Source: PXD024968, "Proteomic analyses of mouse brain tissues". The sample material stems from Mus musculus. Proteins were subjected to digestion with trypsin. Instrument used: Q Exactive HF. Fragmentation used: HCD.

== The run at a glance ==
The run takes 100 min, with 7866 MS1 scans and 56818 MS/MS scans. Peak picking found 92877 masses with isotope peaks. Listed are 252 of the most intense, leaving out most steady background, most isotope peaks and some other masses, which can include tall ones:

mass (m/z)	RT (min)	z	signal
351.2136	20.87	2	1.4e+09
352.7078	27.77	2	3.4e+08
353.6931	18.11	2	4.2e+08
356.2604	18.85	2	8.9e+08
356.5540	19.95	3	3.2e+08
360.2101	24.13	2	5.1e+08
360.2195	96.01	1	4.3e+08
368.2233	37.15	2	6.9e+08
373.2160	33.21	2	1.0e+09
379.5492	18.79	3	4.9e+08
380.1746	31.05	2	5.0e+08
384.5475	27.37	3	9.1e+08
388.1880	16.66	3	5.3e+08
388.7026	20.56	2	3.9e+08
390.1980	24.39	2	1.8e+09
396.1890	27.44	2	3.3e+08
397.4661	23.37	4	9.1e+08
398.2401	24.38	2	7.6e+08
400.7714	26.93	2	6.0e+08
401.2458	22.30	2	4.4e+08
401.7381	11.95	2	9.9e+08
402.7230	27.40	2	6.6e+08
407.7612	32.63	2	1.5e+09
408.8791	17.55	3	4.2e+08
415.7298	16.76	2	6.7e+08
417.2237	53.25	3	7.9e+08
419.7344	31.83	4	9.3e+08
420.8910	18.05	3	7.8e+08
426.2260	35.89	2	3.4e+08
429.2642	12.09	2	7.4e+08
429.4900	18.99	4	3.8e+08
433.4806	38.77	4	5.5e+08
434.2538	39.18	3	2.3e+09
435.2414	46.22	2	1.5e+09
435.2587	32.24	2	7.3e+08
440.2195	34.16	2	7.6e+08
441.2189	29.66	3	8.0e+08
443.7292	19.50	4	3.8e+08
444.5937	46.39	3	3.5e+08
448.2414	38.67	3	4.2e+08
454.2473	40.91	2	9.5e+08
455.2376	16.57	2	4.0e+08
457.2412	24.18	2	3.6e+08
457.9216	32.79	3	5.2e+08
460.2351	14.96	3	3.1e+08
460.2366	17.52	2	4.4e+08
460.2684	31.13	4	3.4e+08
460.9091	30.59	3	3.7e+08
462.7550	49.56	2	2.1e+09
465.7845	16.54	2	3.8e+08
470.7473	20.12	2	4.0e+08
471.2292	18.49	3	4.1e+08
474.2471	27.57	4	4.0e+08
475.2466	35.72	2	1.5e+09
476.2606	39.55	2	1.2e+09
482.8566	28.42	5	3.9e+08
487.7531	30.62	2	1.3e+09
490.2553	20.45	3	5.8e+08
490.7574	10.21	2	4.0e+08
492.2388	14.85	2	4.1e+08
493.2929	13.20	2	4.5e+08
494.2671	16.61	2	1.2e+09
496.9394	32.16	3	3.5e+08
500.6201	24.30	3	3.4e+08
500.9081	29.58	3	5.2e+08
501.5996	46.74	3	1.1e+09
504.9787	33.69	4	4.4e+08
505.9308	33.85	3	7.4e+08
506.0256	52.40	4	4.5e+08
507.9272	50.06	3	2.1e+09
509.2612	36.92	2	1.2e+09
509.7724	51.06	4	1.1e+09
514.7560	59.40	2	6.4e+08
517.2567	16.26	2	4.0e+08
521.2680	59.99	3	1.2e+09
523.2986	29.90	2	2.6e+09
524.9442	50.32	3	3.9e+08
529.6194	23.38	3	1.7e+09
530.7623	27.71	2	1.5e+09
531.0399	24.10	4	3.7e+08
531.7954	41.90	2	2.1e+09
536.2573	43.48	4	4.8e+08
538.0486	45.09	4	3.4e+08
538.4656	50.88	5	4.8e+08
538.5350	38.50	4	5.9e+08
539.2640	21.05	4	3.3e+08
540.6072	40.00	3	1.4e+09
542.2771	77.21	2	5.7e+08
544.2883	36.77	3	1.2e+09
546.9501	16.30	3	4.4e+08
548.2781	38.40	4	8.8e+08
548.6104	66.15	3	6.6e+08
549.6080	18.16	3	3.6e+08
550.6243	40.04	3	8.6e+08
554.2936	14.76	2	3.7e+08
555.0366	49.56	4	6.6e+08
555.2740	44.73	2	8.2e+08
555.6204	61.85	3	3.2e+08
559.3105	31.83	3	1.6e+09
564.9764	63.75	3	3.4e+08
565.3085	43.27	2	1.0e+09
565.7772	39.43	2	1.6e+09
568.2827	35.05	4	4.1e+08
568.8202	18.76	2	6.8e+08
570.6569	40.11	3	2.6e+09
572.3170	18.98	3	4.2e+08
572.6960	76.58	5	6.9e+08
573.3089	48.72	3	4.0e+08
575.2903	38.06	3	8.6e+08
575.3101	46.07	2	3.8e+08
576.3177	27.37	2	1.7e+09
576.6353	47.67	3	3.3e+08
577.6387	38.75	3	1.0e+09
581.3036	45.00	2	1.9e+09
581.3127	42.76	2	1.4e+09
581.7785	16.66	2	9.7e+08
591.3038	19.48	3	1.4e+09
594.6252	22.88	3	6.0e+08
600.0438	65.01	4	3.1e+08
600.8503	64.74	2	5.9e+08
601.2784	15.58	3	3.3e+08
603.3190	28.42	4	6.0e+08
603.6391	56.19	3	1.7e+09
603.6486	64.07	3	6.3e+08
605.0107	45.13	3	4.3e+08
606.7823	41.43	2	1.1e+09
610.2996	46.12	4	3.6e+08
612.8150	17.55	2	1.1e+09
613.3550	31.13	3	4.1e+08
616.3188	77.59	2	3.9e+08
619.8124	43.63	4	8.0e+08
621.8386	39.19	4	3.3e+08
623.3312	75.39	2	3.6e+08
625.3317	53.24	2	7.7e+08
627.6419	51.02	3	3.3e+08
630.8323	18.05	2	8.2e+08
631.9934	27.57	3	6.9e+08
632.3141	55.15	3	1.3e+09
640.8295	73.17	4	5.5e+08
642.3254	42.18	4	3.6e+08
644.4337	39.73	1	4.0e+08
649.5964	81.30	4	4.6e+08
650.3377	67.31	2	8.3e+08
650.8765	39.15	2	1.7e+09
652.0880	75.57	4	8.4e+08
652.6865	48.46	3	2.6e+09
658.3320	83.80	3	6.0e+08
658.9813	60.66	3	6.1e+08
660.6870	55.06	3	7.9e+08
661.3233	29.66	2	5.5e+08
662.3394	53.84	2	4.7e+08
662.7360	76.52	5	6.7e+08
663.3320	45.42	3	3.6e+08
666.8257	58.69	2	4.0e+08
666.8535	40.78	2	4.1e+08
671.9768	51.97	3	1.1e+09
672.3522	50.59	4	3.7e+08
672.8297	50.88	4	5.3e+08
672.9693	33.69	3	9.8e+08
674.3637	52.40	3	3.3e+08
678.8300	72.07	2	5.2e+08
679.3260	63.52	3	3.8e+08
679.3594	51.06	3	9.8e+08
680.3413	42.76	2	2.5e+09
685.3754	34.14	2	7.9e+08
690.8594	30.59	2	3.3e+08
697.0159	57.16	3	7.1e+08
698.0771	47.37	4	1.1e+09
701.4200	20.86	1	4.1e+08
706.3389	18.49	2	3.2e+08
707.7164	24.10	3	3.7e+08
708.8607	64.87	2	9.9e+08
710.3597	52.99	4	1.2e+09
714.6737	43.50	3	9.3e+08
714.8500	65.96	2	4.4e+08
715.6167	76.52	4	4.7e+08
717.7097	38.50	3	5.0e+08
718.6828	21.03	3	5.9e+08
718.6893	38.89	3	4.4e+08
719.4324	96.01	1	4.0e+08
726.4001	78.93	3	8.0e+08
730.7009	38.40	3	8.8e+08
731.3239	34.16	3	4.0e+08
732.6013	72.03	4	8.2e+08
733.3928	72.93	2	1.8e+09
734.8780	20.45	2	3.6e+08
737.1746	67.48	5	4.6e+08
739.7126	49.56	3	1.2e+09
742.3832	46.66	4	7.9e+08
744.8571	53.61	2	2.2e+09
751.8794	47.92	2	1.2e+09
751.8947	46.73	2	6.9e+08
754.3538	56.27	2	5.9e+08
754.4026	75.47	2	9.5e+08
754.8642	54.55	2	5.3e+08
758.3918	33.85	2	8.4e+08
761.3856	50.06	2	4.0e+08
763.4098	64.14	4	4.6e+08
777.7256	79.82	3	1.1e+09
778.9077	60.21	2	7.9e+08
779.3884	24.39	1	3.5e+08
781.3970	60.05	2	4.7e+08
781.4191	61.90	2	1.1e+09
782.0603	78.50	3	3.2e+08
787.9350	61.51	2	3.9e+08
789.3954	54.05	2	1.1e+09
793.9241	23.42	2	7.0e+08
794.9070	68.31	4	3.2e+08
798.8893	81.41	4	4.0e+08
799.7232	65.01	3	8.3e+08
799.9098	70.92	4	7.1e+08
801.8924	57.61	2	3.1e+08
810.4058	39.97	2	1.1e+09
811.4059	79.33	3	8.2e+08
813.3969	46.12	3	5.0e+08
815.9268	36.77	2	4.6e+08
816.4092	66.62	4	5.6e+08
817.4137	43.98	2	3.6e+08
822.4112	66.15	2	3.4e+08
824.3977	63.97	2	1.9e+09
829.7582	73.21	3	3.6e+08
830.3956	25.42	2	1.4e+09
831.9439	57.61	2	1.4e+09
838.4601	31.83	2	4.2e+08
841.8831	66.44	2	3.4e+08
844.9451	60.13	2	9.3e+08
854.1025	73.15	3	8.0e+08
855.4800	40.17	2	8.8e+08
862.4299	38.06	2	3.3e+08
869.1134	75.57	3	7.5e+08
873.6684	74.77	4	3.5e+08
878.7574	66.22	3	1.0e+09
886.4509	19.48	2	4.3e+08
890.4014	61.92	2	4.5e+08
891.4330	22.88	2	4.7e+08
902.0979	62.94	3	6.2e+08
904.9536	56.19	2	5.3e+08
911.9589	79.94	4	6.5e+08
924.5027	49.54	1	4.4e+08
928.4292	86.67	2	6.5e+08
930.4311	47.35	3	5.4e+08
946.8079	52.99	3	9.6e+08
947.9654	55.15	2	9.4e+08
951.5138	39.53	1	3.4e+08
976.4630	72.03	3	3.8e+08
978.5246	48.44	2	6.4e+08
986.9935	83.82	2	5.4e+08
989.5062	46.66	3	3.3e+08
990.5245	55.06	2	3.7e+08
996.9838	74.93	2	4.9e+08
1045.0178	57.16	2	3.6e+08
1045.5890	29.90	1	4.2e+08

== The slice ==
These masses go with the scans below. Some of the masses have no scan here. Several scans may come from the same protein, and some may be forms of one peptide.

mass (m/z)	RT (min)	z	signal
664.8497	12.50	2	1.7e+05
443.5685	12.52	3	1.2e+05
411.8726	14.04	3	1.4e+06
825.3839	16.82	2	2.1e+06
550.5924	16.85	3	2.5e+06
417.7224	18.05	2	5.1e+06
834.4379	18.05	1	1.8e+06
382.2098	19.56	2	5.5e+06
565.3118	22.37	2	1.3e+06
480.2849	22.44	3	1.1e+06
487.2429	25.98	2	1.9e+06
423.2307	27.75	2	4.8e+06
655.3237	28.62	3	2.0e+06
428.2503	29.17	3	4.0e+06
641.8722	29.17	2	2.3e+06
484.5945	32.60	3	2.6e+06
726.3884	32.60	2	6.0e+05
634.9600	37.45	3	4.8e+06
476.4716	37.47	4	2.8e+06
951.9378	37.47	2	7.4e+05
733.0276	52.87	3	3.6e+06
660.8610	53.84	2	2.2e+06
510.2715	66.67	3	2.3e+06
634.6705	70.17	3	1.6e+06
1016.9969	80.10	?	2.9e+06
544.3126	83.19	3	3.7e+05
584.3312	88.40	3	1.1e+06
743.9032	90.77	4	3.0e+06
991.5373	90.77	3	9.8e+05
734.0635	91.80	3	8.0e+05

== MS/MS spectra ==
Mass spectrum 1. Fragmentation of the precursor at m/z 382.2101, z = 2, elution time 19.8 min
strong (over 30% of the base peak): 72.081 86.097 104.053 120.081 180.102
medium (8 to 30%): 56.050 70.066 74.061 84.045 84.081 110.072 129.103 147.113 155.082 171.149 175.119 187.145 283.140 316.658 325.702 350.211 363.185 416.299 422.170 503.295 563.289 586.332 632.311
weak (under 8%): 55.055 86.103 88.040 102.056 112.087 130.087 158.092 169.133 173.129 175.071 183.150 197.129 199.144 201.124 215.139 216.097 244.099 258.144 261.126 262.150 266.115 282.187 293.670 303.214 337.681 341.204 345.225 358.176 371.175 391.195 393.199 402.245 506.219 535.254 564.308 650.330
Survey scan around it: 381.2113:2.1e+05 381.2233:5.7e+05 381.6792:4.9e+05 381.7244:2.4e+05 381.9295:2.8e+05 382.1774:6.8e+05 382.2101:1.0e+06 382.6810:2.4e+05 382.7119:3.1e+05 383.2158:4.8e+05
Fragment ions: y1+ +R 175.119, y2+ +S 262.150, y3+ +M 393.199, y5+ +IG 563.289, b2+ +TV 201.124, y1-NH3+ 158.092, a1+ 74.061, a2+ 173.129, imm. V 72.081, imm. L/I 86.097, imm. M 104.053, imm. R-NH3 112.087
Interpretation: TVIGMSR
Chance of being right: 70%
Also possible: TVISMGR - 10%; another sequence or form - 20%
The evidence is split between these peptides.

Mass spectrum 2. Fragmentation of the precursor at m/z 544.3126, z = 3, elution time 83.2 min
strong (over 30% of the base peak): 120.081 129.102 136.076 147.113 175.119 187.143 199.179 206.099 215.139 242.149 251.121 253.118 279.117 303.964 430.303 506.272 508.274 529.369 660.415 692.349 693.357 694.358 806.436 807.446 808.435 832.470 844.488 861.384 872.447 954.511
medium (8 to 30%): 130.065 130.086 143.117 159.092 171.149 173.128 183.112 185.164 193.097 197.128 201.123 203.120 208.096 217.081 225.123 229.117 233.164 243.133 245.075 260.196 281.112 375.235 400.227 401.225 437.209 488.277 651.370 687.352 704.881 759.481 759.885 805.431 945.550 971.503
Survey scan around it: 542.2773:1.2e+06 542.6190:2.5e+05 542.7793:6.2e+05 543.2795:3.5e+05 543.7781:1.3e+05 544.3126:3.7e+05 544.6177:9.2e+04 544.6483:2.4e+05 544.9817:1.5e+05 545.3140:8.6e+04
Fragment ions: y1+ +K 147.113, y2+ +L 260.196, y3++ +I 187.143, y4+ +G 430.303, y5+ +V 529.369, y6+ +M 660.415, y7+ +V 759.481, y9++ +SE 488.277, b7+ 872.447, b8+ +V 971.503, y1-H2O+ 129.102, y1-NH3+ 130.086, imm. W 159.092
Interpretation: KLWDISEVMVGILK
Chance of being right: 99%

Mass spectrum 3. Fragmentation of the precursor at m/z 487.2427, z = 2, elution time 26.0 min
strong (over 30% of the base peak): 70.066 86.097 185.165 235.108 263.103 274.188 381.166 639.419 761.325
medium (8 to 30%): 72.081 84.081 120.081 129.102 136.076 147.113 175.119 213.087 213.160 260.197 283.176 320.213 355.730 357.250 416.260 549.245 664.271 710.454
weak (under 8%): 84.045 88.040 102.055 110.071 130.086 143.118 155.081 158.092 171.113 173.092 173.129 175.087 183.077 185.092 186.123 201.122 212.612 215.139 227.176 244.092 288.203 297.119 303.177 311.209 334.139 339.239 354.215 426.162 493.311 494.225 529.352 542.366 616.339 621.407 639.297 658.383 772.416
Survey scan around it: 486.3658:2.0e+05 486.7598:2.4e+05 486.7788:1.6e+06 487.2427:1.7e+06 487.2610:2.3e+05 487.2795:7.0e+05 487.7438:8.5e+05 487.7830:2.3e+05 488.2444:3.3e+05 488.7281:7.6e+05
Fragment ions: y1+ +R 175.119, y2+ +V 274.188, y4+ +C(+57.02)D 549.245, y5+ +D 664.271, y6+ +P 761.325, y6++ 381.166, b2+ +LV 213.160, y1-NH3+ 158.092, a2+ 185.165, imm. P 70.066, imm. V 72.081, imm. L/I 86.097, imm. D 88.040
Interpretation: LVPDC(+57.02)DVR
Chance of being right: 99%
Looks chimeric with: DFAPGKPLK/2 at m/z 486.78, with y1+ 147.113, y2+ 260.197, b2+ 263.103, b3+ 334.139, y3+ 357.250, y5+ 542.366, y6+ 639.419, y7+ 710.454

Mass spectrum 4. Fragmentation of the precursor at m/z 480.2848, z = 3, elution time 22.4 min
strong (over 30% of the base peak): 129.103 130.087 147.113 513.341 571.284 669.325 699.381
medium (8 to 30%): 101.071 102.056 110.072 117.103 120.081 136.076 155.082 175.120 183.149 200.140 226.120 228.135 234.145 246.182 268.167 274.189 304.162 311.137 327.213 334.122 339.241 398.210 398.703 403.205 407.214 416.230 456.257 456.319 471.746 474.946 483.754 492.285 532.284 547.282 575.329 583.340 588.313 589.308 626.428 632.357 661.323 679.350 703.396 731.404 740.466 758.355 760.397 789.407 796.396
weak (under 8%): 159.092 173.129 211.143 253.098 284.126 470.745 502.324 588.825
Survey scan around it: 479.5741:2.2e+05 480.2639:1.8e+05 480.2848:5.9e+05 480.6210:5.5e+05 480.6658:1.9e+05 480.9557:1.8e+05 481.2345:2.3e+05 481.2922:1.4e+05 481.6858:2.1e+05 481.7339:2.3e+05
Fragment ions: y1+ +K 147.113, y2+ +V 246.182, y4+ +PL 456.319, y5+ +G 513.341, y6+ +I 626.428, y7+ +N 740.466, b3+ +RAV 327.213, b4+ +E 456.257, b5+ +D 571.284, b6+ +K 699.381, b7++ +N 407.214, y1-H2O+ 129.103, y1-NH3+ 130.087, b7-NH3+ 796.396, b7-H2O++ 398.210, b7-NH3++ 398.703, b9-NH3++ 483.754, b10-NH3++ 532.284, b11-NH3++ 588.825, int. IGP 268.167, imm. E 102.056
Interpretation: RAVEDKNIGPLVK
Chance of being right: 99%

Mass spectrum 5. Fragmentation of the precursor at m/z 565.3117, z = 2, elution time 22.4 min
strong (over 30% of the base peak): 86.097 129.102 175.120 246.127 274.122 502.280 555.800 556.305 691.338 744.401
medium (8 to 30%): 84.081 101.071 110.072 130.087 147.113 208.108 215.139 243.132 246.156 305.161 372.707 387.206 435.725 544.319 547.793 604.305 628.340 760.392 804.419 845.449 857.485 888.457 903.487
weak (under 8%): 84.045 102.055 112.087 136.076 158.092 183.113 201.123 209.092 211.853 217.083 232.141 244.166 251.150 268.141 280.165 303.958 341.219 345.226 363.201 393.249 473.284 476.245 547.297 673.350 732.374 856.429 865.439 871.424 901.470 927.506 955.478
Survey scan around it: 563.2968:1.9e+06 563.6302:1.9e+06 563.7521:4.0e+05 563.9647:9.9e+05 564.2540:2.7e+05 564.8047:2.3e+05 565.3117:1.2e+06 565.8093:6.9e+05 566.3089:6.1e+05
Fragment ions: y1+ +R 175.120, y4+ +PMV 502.280, y6+ +TE 732.374, y7+ +L 845.449, b5+ 628.340, b6++ +P 363.201, b7+ +M 856.429, y1-NH3+ 158.092, y4-NH3++ 243.132, b2-NH3+ 268.141, a1+ 101.071, precursor-H2O++ 556.305, imm. E-H2O 84.045, imm. L/I 86.097, imm. E 102.055, imm. R-NH3 112.087
Interpretation: QRLTEPMVR
Chance of being right: 99%

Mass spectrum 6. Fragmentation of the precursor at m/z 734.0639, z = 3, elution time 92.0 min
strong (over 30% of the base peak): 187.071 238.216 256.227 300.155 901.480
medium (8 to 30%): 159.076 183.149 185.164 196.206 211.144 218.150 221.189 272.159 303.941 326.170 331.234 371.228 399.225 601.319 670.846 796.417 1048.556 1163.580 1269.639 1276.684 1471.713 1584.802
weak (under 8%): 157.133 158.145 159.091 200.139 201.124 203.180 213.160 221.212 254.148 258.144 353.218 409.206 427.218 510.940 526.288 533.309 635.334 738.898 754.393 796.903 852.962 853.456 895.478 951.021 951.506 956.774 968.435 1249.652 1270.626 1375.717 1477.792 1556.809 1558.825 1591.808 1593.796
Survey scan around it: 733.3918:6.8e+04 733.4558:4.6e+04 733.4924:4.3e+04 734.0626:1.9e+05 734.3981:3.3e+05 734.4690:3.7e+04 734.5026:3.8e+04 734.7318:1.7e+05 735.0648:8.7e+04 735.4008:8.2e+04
Fragment ions: y2+ +AK 218.150, y3+ +L 331.234, y5+ +AM 533.309, y9+ 1048.556, y10+ +D 1163.580, y11+ +L 1276.684, y12+ +V 1375.717, y13++ +T 738.898, y14+ +D 1591.808, y14++ 796.417, y15++ +L 852.962, y16++ +P 901.480, y17++ +V 951.021, b2+ +GE 187.071, b3+ +L 300.155, b4+ +V 399.225, y2-H2O+ 200.139, y2-NH3+ 201.124, a2+ 159.076, a3+ 272.159, a4+ 371.228, int. PL-CO 183.149, int. LV-CO 185.164, int. PL 211.144, int. LV 213.160, int. PLD 326.170, int. PLDT 427.218, int. PLDTV 526.288
Interpretation: GELVPLDTVLDMLRDAMLAK
Chance of being right: 99%

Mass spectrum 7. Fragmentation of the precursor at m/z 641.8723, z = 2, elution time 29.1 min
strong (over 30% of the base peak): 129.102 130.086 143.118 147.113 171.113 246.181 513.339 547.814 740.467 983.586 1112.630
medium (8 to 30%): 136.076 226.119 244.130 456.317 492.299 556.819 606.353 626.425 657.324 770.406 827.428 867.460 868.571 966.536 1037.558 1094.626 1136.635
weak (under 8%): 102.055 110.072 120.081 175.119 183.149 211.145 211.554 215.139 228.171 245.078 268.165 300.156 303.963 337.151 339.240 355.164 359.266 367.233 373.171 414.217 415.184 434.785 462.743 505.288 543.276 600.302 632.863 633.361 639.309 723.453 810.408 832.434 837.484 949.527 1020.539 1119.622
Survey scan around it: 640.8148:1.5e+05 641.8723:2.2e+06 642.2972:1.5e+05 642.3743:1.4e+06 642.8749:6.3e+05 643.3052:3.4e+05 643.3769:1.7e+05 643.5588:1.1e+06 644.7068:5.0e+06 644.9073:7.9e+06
Compared with scan 4, the neutral mass is about 156.10 Da lighter. Recurring here: that scan's y1+, y2+, y4+, y5+, y6+ and y7+. Shifted by that mass: scan 4's b3+ to 171.113 (b2+ here), b4+ to 300.156 (b3+ here), b5+ to 415.184 (b4+ here), b6+ to 543.276 (b5+ here).
Fragment ions: y1+ +K 147.113, y2+ +V 246.181, y3+ +L 359.266, y4+ +P 456.317, y5+ +G 513.339, y6+ +I 626.425, y7+ +N 740.467, y8+ +K 868.571, y8++ 434.785, y9+ +D 983.586, y9++ 492.299, y10+ +E 1112.630, y10++ 556.819, y11++ +V 606.353, b2+ +AV 171.113, b3+ +E 300.156, b4+ +D 415.184, b5+ +K 543.276, b6+ +N 657.324, b7+ +I 770.406, b8+ +G 827.428, b8++ 414.217, b9++ +P 462.743, b10+ +L 1037.558, b11+ +V 1136.635, y1-H2O+ 129.102, y1-NH3+ 130.086, y2-H2O+ 228.171, y10-H2O+ 1094.626, y10-H2O++ 547.814, b6-H2O+ 639.309, b8-NH3+ 810.408, b10-NH3+ 1020.539, a2+ 143.118, precursor-H2O++ 632.863, precursor-NH3++ 633.361, int. PL-CO 183.149, int. PL 211.145, int. DK 244.130, int. ED 245.078, int. IGP 268.165, int. EDK-H2O 355.164, int. GPLV 367.233, int. EDK 373.171, imm. E 102.055
Interpretation: AVEDKNIGPLVK
Chance of being right: 99%

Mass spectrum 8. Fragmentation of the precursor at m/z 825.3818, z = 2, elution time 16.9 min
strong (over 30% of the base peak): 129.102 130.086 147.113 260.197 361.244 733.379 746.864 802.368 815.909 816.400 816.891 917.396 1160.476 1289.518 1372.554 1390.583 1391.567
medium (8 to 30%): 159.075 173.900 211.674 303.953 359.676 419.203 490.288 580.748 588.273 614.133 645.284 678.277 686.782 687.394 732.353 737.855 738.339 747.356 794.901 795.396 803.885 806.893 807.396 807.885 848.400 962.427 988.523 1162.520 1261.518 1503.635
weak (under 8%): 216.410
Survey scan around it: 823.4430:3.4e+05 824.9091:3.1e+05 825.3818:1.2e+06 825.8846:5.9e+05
Fragment ions: y1+ +K 147.113, y2+ +I 260.197, y3+ +T 361.244, y4+ +E 490.288, y6+ +NE 733.379, y7+ +D 848.400, y13++ 732.353, b6+ 588.273, b8+ +VD 802.368, b9+ +D 917.396, b11+ +NE 1160.476, b11++ 580.748, b12+ +E 1289.518, b13+ +T 1390.583, y1-H2O+ 129.102, y1-NH3+ 130.086, b13-H2O+ 1372.554, b13-H2O++ 686.782, a2+ 159.075
Interpretation: GETSGRVDDNEETIK
Chance of being right: 99%

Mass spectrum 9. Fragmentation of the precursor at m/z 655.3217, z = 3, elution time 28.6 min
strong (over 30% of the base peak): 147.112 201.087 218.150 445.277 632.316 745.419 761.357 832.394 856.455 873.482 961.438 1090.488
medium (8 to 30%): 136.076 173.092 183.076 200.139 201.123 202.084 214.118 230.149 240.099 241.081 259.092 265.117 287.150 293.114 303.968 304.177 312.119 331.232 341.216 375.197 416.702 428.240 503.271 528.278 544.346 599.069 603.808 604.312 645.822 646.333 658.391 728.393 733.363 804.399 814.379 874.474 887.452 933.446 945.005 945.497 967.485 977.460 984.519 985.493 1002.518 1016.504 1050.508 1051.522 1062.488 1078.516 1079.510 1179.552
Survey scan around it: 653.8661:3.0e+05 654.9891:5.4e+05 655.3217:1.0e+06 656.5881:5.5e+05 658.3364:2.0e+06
Fragment ions: nothing assigned
Interpretation: unknown

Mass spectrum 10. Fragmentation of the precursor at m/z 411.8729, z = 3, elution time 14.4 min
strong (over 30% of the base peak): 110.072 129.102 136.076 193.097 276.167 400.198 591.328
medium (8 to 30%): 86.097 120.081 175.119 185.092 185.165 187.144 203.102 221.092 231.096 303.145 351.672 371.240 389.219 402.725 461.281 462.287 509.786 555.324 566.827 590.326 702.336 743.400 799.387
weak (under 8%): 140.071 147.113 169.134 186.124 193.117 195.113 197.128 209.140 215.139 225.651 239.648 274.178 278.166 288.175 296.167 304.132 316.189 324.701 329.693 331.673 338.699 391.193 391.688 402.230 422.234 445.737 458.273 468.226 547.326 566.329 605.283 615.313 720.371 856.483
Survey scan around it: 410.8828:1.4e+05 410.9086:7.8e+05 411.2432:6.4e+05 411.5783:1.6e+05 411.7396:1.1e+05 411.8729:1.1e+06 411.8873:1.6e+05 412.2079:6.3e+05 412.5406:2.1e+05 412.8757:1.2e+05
Fragment ions: nothing assigned
Interpretation: not identified

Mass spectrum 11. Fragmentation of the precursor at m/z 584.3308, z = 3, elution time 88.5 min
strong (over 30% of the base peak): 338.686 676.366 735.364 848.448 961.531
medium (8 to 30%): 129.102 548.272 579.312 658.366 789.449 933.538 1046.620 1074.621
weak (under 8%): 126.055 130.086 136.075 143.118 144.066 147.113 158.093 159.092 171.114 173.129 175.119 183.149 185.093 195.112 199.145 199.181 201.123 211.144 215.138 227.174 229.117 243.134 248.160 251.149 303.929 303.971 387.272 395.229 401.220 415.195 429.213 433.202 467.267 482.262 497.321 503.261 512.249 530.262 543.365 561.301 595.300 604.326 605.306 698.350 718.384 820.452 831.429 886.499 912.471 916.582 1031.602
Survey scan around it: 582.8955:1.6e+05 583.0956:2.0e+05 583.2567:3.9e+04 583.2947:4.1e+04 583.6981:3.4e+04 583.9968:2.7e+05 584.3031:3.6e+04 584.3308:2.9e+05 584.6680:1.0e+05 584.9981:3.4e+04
Fragment ions: nothing assigned
Interpretation: no confident match

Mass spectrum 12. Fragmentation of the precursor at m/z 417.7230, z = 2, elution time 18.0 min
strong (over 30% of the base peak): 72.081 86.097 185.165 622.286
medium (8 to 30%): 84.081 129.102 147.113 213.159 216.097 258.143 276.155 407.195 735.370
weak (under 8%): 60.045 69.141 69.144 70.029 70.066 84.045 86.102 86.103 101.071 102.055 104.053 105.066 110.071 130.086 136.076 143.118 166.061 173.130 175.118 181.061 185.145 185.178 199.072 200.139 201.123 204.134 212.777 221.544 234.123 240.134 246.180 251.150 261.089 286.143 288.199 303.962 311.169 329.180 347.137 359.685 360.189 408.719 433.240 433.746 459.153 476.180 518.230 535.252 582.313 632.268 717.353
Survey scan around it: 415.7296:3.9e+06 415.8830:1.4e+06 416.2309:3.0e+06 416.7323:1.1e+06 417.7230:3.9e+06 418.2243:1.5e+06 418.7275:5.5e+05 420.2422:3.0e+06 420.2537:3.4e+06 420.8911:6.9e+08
Fragment ions: y1+ +K 147.113, y2+ +E 276.155, y3+ +M 407.195, y4+ +Q 535.252, y5+ +S 622.286, y6+ +L 735.370, b2+ +VL 213.159, y1-H2O+ 129.102, y1-NH3+ 130.086, y2-H2O+ 258.143, y4-NH3+ 518.230, y6-H2O+ 717.353, a2+ 185.165, precursor-H2O++ 408.719, int. LS-CO 173.130, int. LS 201.123, int. SQ 216.097, int. ME 261.089, int. LSQ-H2O 311.169, int. LSQ 329.180, int. SQM 347.137, int. SQME 476.180, imm. S 60.045, imm. V 72.081, imm. E-H2O 84.045, imm. K-NH3 84.081, imm. L/I 86.097, imm. Q 101.071, imm. E 102.055, imm. M 104.053
Interpretation: VLSQMEK
Chance of being right: 99%

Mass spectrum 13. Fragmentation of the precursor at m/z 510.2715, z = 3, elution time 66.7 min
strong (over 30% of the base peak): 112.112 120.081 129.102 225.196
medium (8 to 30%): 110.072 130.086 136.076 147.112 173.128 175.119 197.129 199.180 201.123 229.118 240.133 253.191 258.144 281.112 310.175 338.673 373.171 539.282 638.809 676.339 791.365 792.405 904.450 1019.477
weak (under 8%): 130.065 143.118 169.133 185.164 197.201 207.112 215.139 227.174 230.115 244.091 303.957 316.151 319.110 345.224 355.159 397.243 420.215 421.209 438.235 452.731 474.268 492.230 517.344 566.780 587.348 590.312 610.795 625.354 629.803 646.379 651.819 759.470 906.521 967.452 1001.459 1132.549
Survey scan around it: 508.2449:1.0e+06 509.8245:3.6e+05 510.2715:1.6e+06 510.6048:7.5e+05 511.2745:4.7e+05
Fragment ions: y1+ +K 147.112, y6+ 791.365, y7+ +I 904.450, y7++ 452.731, b5+ 625.354, y1-H2O+ 129.102, y1-NH3+ 130.086, y2-H2O+ 258.144, y2-NH3++ 130.065, imm. H 110.072, imm. F 120.081
Interpretation: FLHNLIEEEKEK
Chance of being right: 90%

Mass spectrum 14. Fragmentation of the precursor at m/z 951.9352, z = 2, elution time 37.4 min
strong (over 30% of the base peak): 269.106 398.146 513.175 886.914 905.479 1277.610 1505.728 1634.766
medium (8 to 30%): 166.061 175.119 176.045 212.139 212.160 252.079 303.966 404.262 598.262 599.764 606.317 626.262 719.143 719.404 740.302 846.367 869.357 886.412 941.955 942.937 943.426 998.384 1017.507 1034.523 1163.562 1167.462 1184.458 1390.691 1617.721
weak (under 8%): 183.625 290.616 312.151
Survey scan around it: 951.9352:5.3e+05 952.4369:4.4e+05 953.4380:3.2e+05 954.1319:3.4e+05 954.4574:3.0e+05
Fragment ions: y1+ +R 175.119, y3+ +KT 404.262, y5+ +SD 606.317, y6+ +I 719.404, y7+ +W 905.479, y8+ +E 1034.523, y9+ +E 1163.562, y10+ +N 1277.610, y11+ +I 1390.691, y12+ +D 1505.728, y13+ +E 1634.766, y14++ +H 886.412, b2+ +MH 269.106, b3+ +E 398.146, b4+ +D 513.175, b5+ +I 626.262, b6+ +N 740.302, b7+ +E 869.357, b8+ +E 998.384, b9+ +W 1184.458, y8-NH3+ 1017.507, y13-NH3+ 1617.721, a5+ 598.262, precursor-H2O++ 942.937, precursor-NH3++ 943.426
Interpretation: MHEDINEEWISDKTR
Chance of being right: 99%

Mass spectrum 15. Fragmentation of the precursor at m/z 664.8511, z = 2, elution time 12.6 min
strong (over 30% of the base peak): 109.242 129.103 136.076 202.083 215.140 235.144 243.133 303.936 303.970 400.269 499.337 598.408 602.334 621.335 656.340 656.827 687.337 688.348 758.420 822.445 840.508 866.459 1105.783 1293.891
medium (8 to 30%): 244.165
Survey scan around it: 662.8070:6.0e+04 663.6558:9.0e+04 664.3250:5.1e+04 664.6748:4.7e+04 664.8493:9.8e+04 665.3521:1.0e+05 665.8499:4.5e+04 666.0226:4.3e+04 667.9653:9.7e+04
Fragment ions: y2+ +PK 244.165, y3+ +R 400.269, y4+ +V 499.337, y5+ +V 598.408, y7+ +NQ 840.508, y11++ 621.335, b2+ +SN 202.083, y1-H2O+ 129.103, precursor-NH3++ 656.340
Interpretation: SNSEANQVVRPK
Chance of being right: 99%

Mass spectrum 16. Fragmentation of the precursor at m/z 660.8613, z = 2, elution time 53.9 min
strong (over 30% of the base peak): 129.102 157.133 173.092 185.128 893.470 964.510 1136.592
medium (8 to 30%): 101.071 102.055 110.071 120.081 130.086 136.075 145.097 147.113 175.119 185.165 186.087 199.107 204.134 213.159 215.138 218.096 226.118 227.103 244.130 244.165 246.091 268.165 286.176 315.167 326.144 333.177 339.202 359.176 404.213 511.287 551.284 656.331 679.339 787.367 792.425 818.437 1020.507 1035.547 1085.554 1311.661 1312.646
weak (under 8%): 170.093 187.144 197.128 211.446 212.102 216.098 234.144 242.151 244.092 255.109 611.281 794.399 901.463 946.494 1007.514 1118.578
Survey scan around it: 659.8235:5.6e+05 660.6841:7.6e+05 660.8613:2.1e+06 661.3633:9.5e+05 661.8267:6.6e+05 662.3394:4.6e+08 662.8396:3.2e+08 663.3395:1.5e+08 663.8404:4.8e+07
Fragment ions: y1+ +K 147.113, y2+ +G 204.134, y3+ +E 333.177, y4+ +A 404.213, y5+ +F 551.284, y6+ +Q 679.339, y7+ +L 792.425, y8+ +T 893.470, y9+ +A 964.510, y10+ +A 1035.547, y11+ +T 1136.592, b2+ +AI 185.128, b3+ +T 286.176, y1-H2O+ 129.102, y1-NH3+ 130.086, y3-H2O+ 315.167, y9-H2O+ 946.494, y11-H2O+ 1118.578, b3-H2O+ 268.165, b4-H2O+ 339.202, b6-H2O+ 511.287, a2+ 157.133, int. TA-CO 145.097, int. TA 173.092, int. IT-CO 187.144, int. IT-H2O 197.128, int. IT 215.138, int. TAA-H2O 226.118, int. LQ 242.151, int. TAA 244.130, imm. Q 101.071, imm. E 102.055, imm. F 120.081
Interpretation: AITAATLQFAEGK
Chance of being right: 99%

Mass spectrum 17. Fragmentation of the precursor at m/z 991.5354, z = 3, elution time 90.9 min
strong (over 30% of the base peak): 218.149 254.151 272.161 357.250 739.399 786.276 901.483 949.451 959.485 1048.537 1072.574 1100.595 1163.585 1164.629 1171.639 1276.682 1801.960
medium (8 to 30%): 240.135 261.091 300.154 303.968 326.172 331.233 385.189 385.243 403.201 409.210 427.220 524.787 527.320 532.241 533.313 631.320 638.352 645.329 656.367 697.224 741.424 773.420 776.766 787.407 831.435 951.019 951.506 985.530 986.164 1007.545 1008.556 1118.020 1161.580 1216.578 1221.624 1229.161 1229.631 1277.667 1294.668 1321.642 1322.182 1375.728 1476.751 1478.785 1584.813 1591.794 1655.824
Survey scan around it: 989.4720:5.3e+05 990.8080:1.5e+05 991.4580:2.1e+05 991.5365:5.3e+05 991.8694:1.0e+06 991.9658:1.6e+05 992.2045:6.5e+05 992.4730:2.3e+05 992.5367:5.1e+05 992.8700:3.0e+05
Compared with scan 6, the neutral mass is about 772.41 Da heavier. Recurring here: that scan's y3+, y5+, y10+, y11+, y12+, y14+, y16++ and y17++. Shifted by that mass: that scan's b2+ to 959.485 (b9+ here), b3+ to 1072.574 (b10+ here), b4+ to 1171.639 (b11+ here).
Fragment ions: y2+ +AK 218.149, y3+ +L 331.233, y5+ +AM 533.313, y9++ 524.787, y10+ +D 1163.585, y11+ +L 1276.682, y12+ +V 1375.728, y14+ +DT 1591.794, y16+ +PL 1801.960, y16++ 901.483, y17++ +V 951.019, y18++ +L 1007.545, y20++ +GE 1100.595, y21++ +K 1164.629, y22++ +E 1229.161, y23++ +M 1294.668, b3+ +LSA 272.161, b4+ +I 385.243, b6+ +ME 645.329, b7+ +K 773.420, b9+ +GE 959.485, b10+ +L 1072.574, b11+ +V 1171.639, y6-NH3+ 631.320, y7-NH3+ 787.407, b3-H2O+ 254.151, b14-H2O+ 1478.785, a4+ 357.250, precursor-H2O+++ 985.530, int. ME 261.091, int. GEL 300.154, int. PLD 326.172, int. SAIM 403.201, int. PLDT 427.220
Interpretation: LSAIMEKGELVPLDTVLDMLRDAMLAK
Chance of being right: 99%

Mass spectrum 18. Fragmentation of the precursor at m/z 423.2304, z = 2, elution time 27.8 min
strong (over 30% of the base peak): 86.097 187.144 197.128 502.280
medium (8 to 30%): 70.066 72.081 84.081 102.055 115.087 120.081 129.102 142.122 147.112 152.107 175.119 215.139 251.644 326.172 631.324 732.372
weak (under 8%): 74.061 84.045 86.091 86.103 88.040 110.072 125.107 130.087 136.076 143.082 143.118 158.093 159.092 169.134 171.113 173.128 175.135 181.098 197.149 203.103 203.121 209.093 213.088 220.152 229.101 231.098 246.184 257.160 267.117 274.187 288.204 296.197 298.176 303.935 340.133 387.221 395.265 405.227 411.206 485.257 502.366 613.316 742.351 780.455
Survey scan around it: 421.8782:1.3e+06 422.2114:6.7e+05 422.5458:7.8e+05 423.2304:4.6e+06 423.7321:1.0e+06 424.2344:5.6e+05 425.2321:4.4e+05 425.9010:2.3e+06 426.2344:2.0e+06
Compared with scan 5, the neutral mass is about 284.16 Da lighter. The peaks in common include scan 5's y1+, y4+ and y6+.
Fragment ions: y1+ +R 175.119, y2+ +V 274.187, y3+ +M 405.227, y4+ +P 502.280, y4++ 251.644, y5+ +E 631.324, y6+ +T 732.372, b2+ +LT 215.139, y1-NH3+ 158.093, y2-NH3+ 257.160, y4-NH3+ 485.257, y5-H2O+ 613.316, b2-H2O+ 197.128, b3-H2O+ 326.172, a2+ 187.144, int. TE-CO 203.103, int. TE-H2O 213.088, int. PM 229.101, int. TE 231.098, imm. P 70.066, imm. V 72.081, imm. T 74.061, imm. E-H2O 84.045, imm. L/I 86.097, imm. E 102.055
Interpretation: LTEPMVR
Chance of being right: 99%

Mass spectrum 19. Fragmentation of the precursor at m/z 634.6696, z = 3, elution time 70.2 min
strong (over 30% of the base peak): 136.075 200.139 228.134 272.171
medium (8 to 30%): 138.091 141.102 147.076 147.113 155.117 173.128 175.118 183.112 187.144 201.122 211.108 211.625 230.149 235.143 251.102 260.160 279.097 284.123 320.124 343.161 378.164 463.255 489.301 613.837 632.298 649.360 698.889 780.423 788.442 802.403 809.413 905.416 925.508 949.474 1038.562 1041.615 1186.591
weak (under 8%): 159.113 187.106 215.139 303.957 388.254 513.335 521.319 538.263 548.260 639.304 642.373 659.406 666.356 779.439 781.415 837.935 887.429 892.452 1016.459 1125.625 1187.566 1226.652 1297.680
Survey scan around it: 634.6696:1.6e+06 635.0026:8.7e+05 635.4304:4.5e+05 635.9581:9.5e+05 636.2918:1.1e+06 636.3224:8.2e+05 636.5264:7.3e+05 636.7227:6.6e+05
Fragment ions: y1+ +Q 147.076, y2+ +I 260.160, y3+ +K 388.254, y4+ +T 489.301, y6+ +AV 659.406, y7+ +E 788.442, y8+ +H 925.508, y8++ 463.255, y10+ +SI 1125.625, y11++ +T 613.837, y12++ +A 649.360, y13++ +V 698.889, y14++ +Y 780.423, y15++ +D 837.935, b2+ +NL 228.134, b3+ +D 343.161, y6-NH3+ 642.373, b2-NH3+ 211.108, a2+ 200.139, int. SI-CO 173.128, int. SI-H2O 183.112, int. SI 201.122, int. TK 230.149, int. DY-CO 251.102, int. DY 279.097, int. DYV 378.164, imm. Y 136.075
Interpretation: NLDYVATSIHEAVTKIQ
Chance of being right: 99%

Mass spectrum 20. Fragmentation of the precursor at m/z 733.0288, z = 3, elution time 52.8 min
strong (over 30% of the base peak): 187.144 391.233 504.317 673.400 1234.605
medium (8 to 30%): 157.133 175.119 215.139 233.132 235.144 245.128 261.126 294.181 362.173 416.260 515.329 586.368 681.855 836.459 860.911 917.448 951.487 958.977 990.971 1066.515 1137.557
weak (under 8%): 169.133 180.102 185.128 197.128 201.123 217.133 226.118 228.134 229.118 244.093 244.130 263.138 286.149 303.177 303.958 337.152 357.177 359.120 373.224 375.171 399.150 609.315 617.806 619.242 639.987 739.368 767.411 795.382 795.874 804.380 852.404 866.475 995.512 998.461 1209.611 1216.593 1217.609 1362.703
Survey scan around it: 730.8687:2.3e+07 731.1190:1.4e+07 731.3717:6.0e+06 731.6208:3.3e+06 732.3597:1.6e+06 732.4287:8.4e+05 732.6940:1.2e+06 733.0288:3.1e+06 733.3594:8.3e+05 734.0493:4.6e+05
Fragment ions: y9+ 1066.515, y13++ 804.380, y14++ +I 860.911, y15++ +L 917.448, b2+ +YV 263.138, y3-H2O+ 391.233, y14-NH3++ 852.404, y16-H2O++ 958.977, b2-H2O+ 245.128, b7-H2O+ 836.459, b8-NH3+ 951.487, a2+ 235.144
Interpretation: YVTLIYTNYENGKNDYVK
Chance of being right: 90%

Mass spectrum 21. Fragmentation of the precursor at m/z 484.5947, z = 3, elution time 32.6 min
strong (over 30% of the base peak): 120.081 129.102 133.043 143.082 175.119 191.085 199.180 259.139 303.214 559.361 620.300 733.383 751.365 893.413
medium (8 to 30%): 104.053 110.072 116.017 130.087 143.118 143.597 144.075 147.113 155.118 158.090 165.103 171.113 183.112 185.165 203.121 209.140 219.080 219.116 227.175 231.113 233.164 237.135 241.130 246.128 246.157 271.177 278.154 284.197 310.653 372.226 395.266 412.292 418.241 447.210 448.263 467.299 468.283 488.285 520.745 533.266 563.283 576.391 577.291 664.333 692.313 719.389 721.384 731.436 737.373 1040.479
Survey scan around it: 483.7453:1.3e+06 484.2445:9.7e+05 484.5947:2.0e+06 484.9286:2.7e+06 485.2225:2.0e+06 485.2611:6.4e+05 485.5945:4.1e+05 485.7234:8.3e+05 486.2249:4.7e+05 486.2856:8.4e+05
Fragment ions: y1+ +R 175.119, y2+ +K 303.214, y3+ +D 418.241, y4+ +D 533.266, y5+ +S 620.300, y5++ 310.653, y6+ +L 733.383, y7+ +C(+57.02) 893.413, y7++ 447.210, y8+ +F 1040.479, y8++ 520.745, y9++ +L 577.291, b4+ 412.292, b5+ +F 559.361, b6+ +C(+57.02) 719.389, y1-NH3+ 158.090, y2-NH3++ 143.597, b2-NH3+ 183.112, b4-NH3+ 395.266, b5-H2O++ 271.177, int. AV-CO 143.118, int. AV 171.113, int. AVL 284.197, imm. F 120.081, imm. C(cam) 133.043
Interpretation: KAVLFC(+57.02)LSDDKR
Chance of being right: 99%

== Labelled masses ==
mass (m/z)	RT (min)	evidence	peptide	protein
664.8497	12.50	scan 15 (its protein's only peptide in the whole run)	SNSEANQVVRPK	Ubr3 (rests on one peptide)
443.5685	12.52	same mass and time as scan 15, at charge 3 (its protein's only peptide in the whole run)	SNSEANQVVRPK	Ubr3 (rests on one peptide)
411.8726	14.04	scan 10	unknown	-
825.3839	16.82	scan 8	GETSGRVDDNEETIK	Ak1
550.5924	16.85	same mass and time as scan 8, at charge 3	GETSGRVDDNEETIK	Ak1
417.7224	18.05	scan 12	VLSQMEK	Got1
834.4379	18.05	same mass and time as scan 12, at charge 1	VLSQMEK	Got1
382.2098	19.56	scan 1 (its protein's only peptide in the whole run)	TVIGMSR (uncertain)	Dock5, if the peptide is right (rests on one peptide)
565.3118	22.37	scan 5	QRLTEPMVR	Ndufs1
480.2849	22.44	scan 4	RAVEDKNIGPLVK	Ndufs1
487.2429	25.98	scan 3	LVPDC(+57.02)DVR	Hk2
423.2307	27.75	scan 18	LTEPMVR	Ndufs1
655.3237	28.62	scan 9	unknown	-
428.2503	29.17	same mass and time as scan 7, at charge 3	AVEDKNIGPLVK	Ndufs1
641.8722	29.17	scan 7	AVEDKNIGPLVK	Ndufs1
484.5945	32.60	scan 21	KAVLFC(+57.02)LSDDKR	Cfl2
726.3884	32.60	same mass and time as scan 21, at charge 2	KAVLFC(+57.02)LSDDKR	Cfl2
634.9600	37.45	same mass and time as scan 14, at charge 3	MHEDINEEWISDKTR	Ndufs1
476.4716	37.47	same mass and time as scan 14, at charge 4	MHEDINEEWISDKTR	Ndufs1
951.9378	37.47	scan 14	MHEDINEEWISDKTR	Ndufs1
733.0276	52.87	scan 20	YVTLIYTNYENGKNDYVK	Gstp1
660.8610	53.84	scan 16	AITAATLQFAEGK	Sptb
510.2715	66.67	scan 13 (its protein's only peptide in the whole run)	FLHNLIEEEKEK	Smchd1 (rests on one peptide)
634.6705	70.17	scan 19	NLDYVATSIHEAVTKIQ	Got1
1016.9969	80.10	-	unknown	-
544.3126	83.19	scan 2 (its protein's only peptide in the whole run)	KLWDISEVMVGILK	Rdh14 (rests on one peptide)
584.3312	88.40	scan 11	unknown	-
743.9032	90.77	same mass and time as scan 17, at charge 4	LSAIMEKGELVPLDTVLDMLRDAMLAK	Ak1
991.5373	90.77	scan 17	LSAIMEKGELVPLDTVLDMLRDAMLAK	Ak1
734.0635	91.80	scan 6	GELVPLDTVLDMLRDAMLAK	Ak1

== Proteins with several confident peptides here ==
- Scans 4, 5, 7, 14 and 18: 5 peptides of NADH-ubiquinone oxidoreductase 75 kDa subunit, mitochondrial (Ndufs1, Q91VD9). These scans cover residues 158-170, 277-291 and 300-308 of its 727 residues.
- Scans 6, 8 and 17: 3 peptides of Adenylate kinase isoenzyme 1 (Ak1, Q9R0Y5). These scans cover residues 57-83 and 133-147 of its 194 residues.
- Scans 12 and 19: 2 peptides of Aspartate aminotransferase, cytoplasmic (Got1, P05201). These scans cover residues 284-290 and 397-413 of its 413 residues.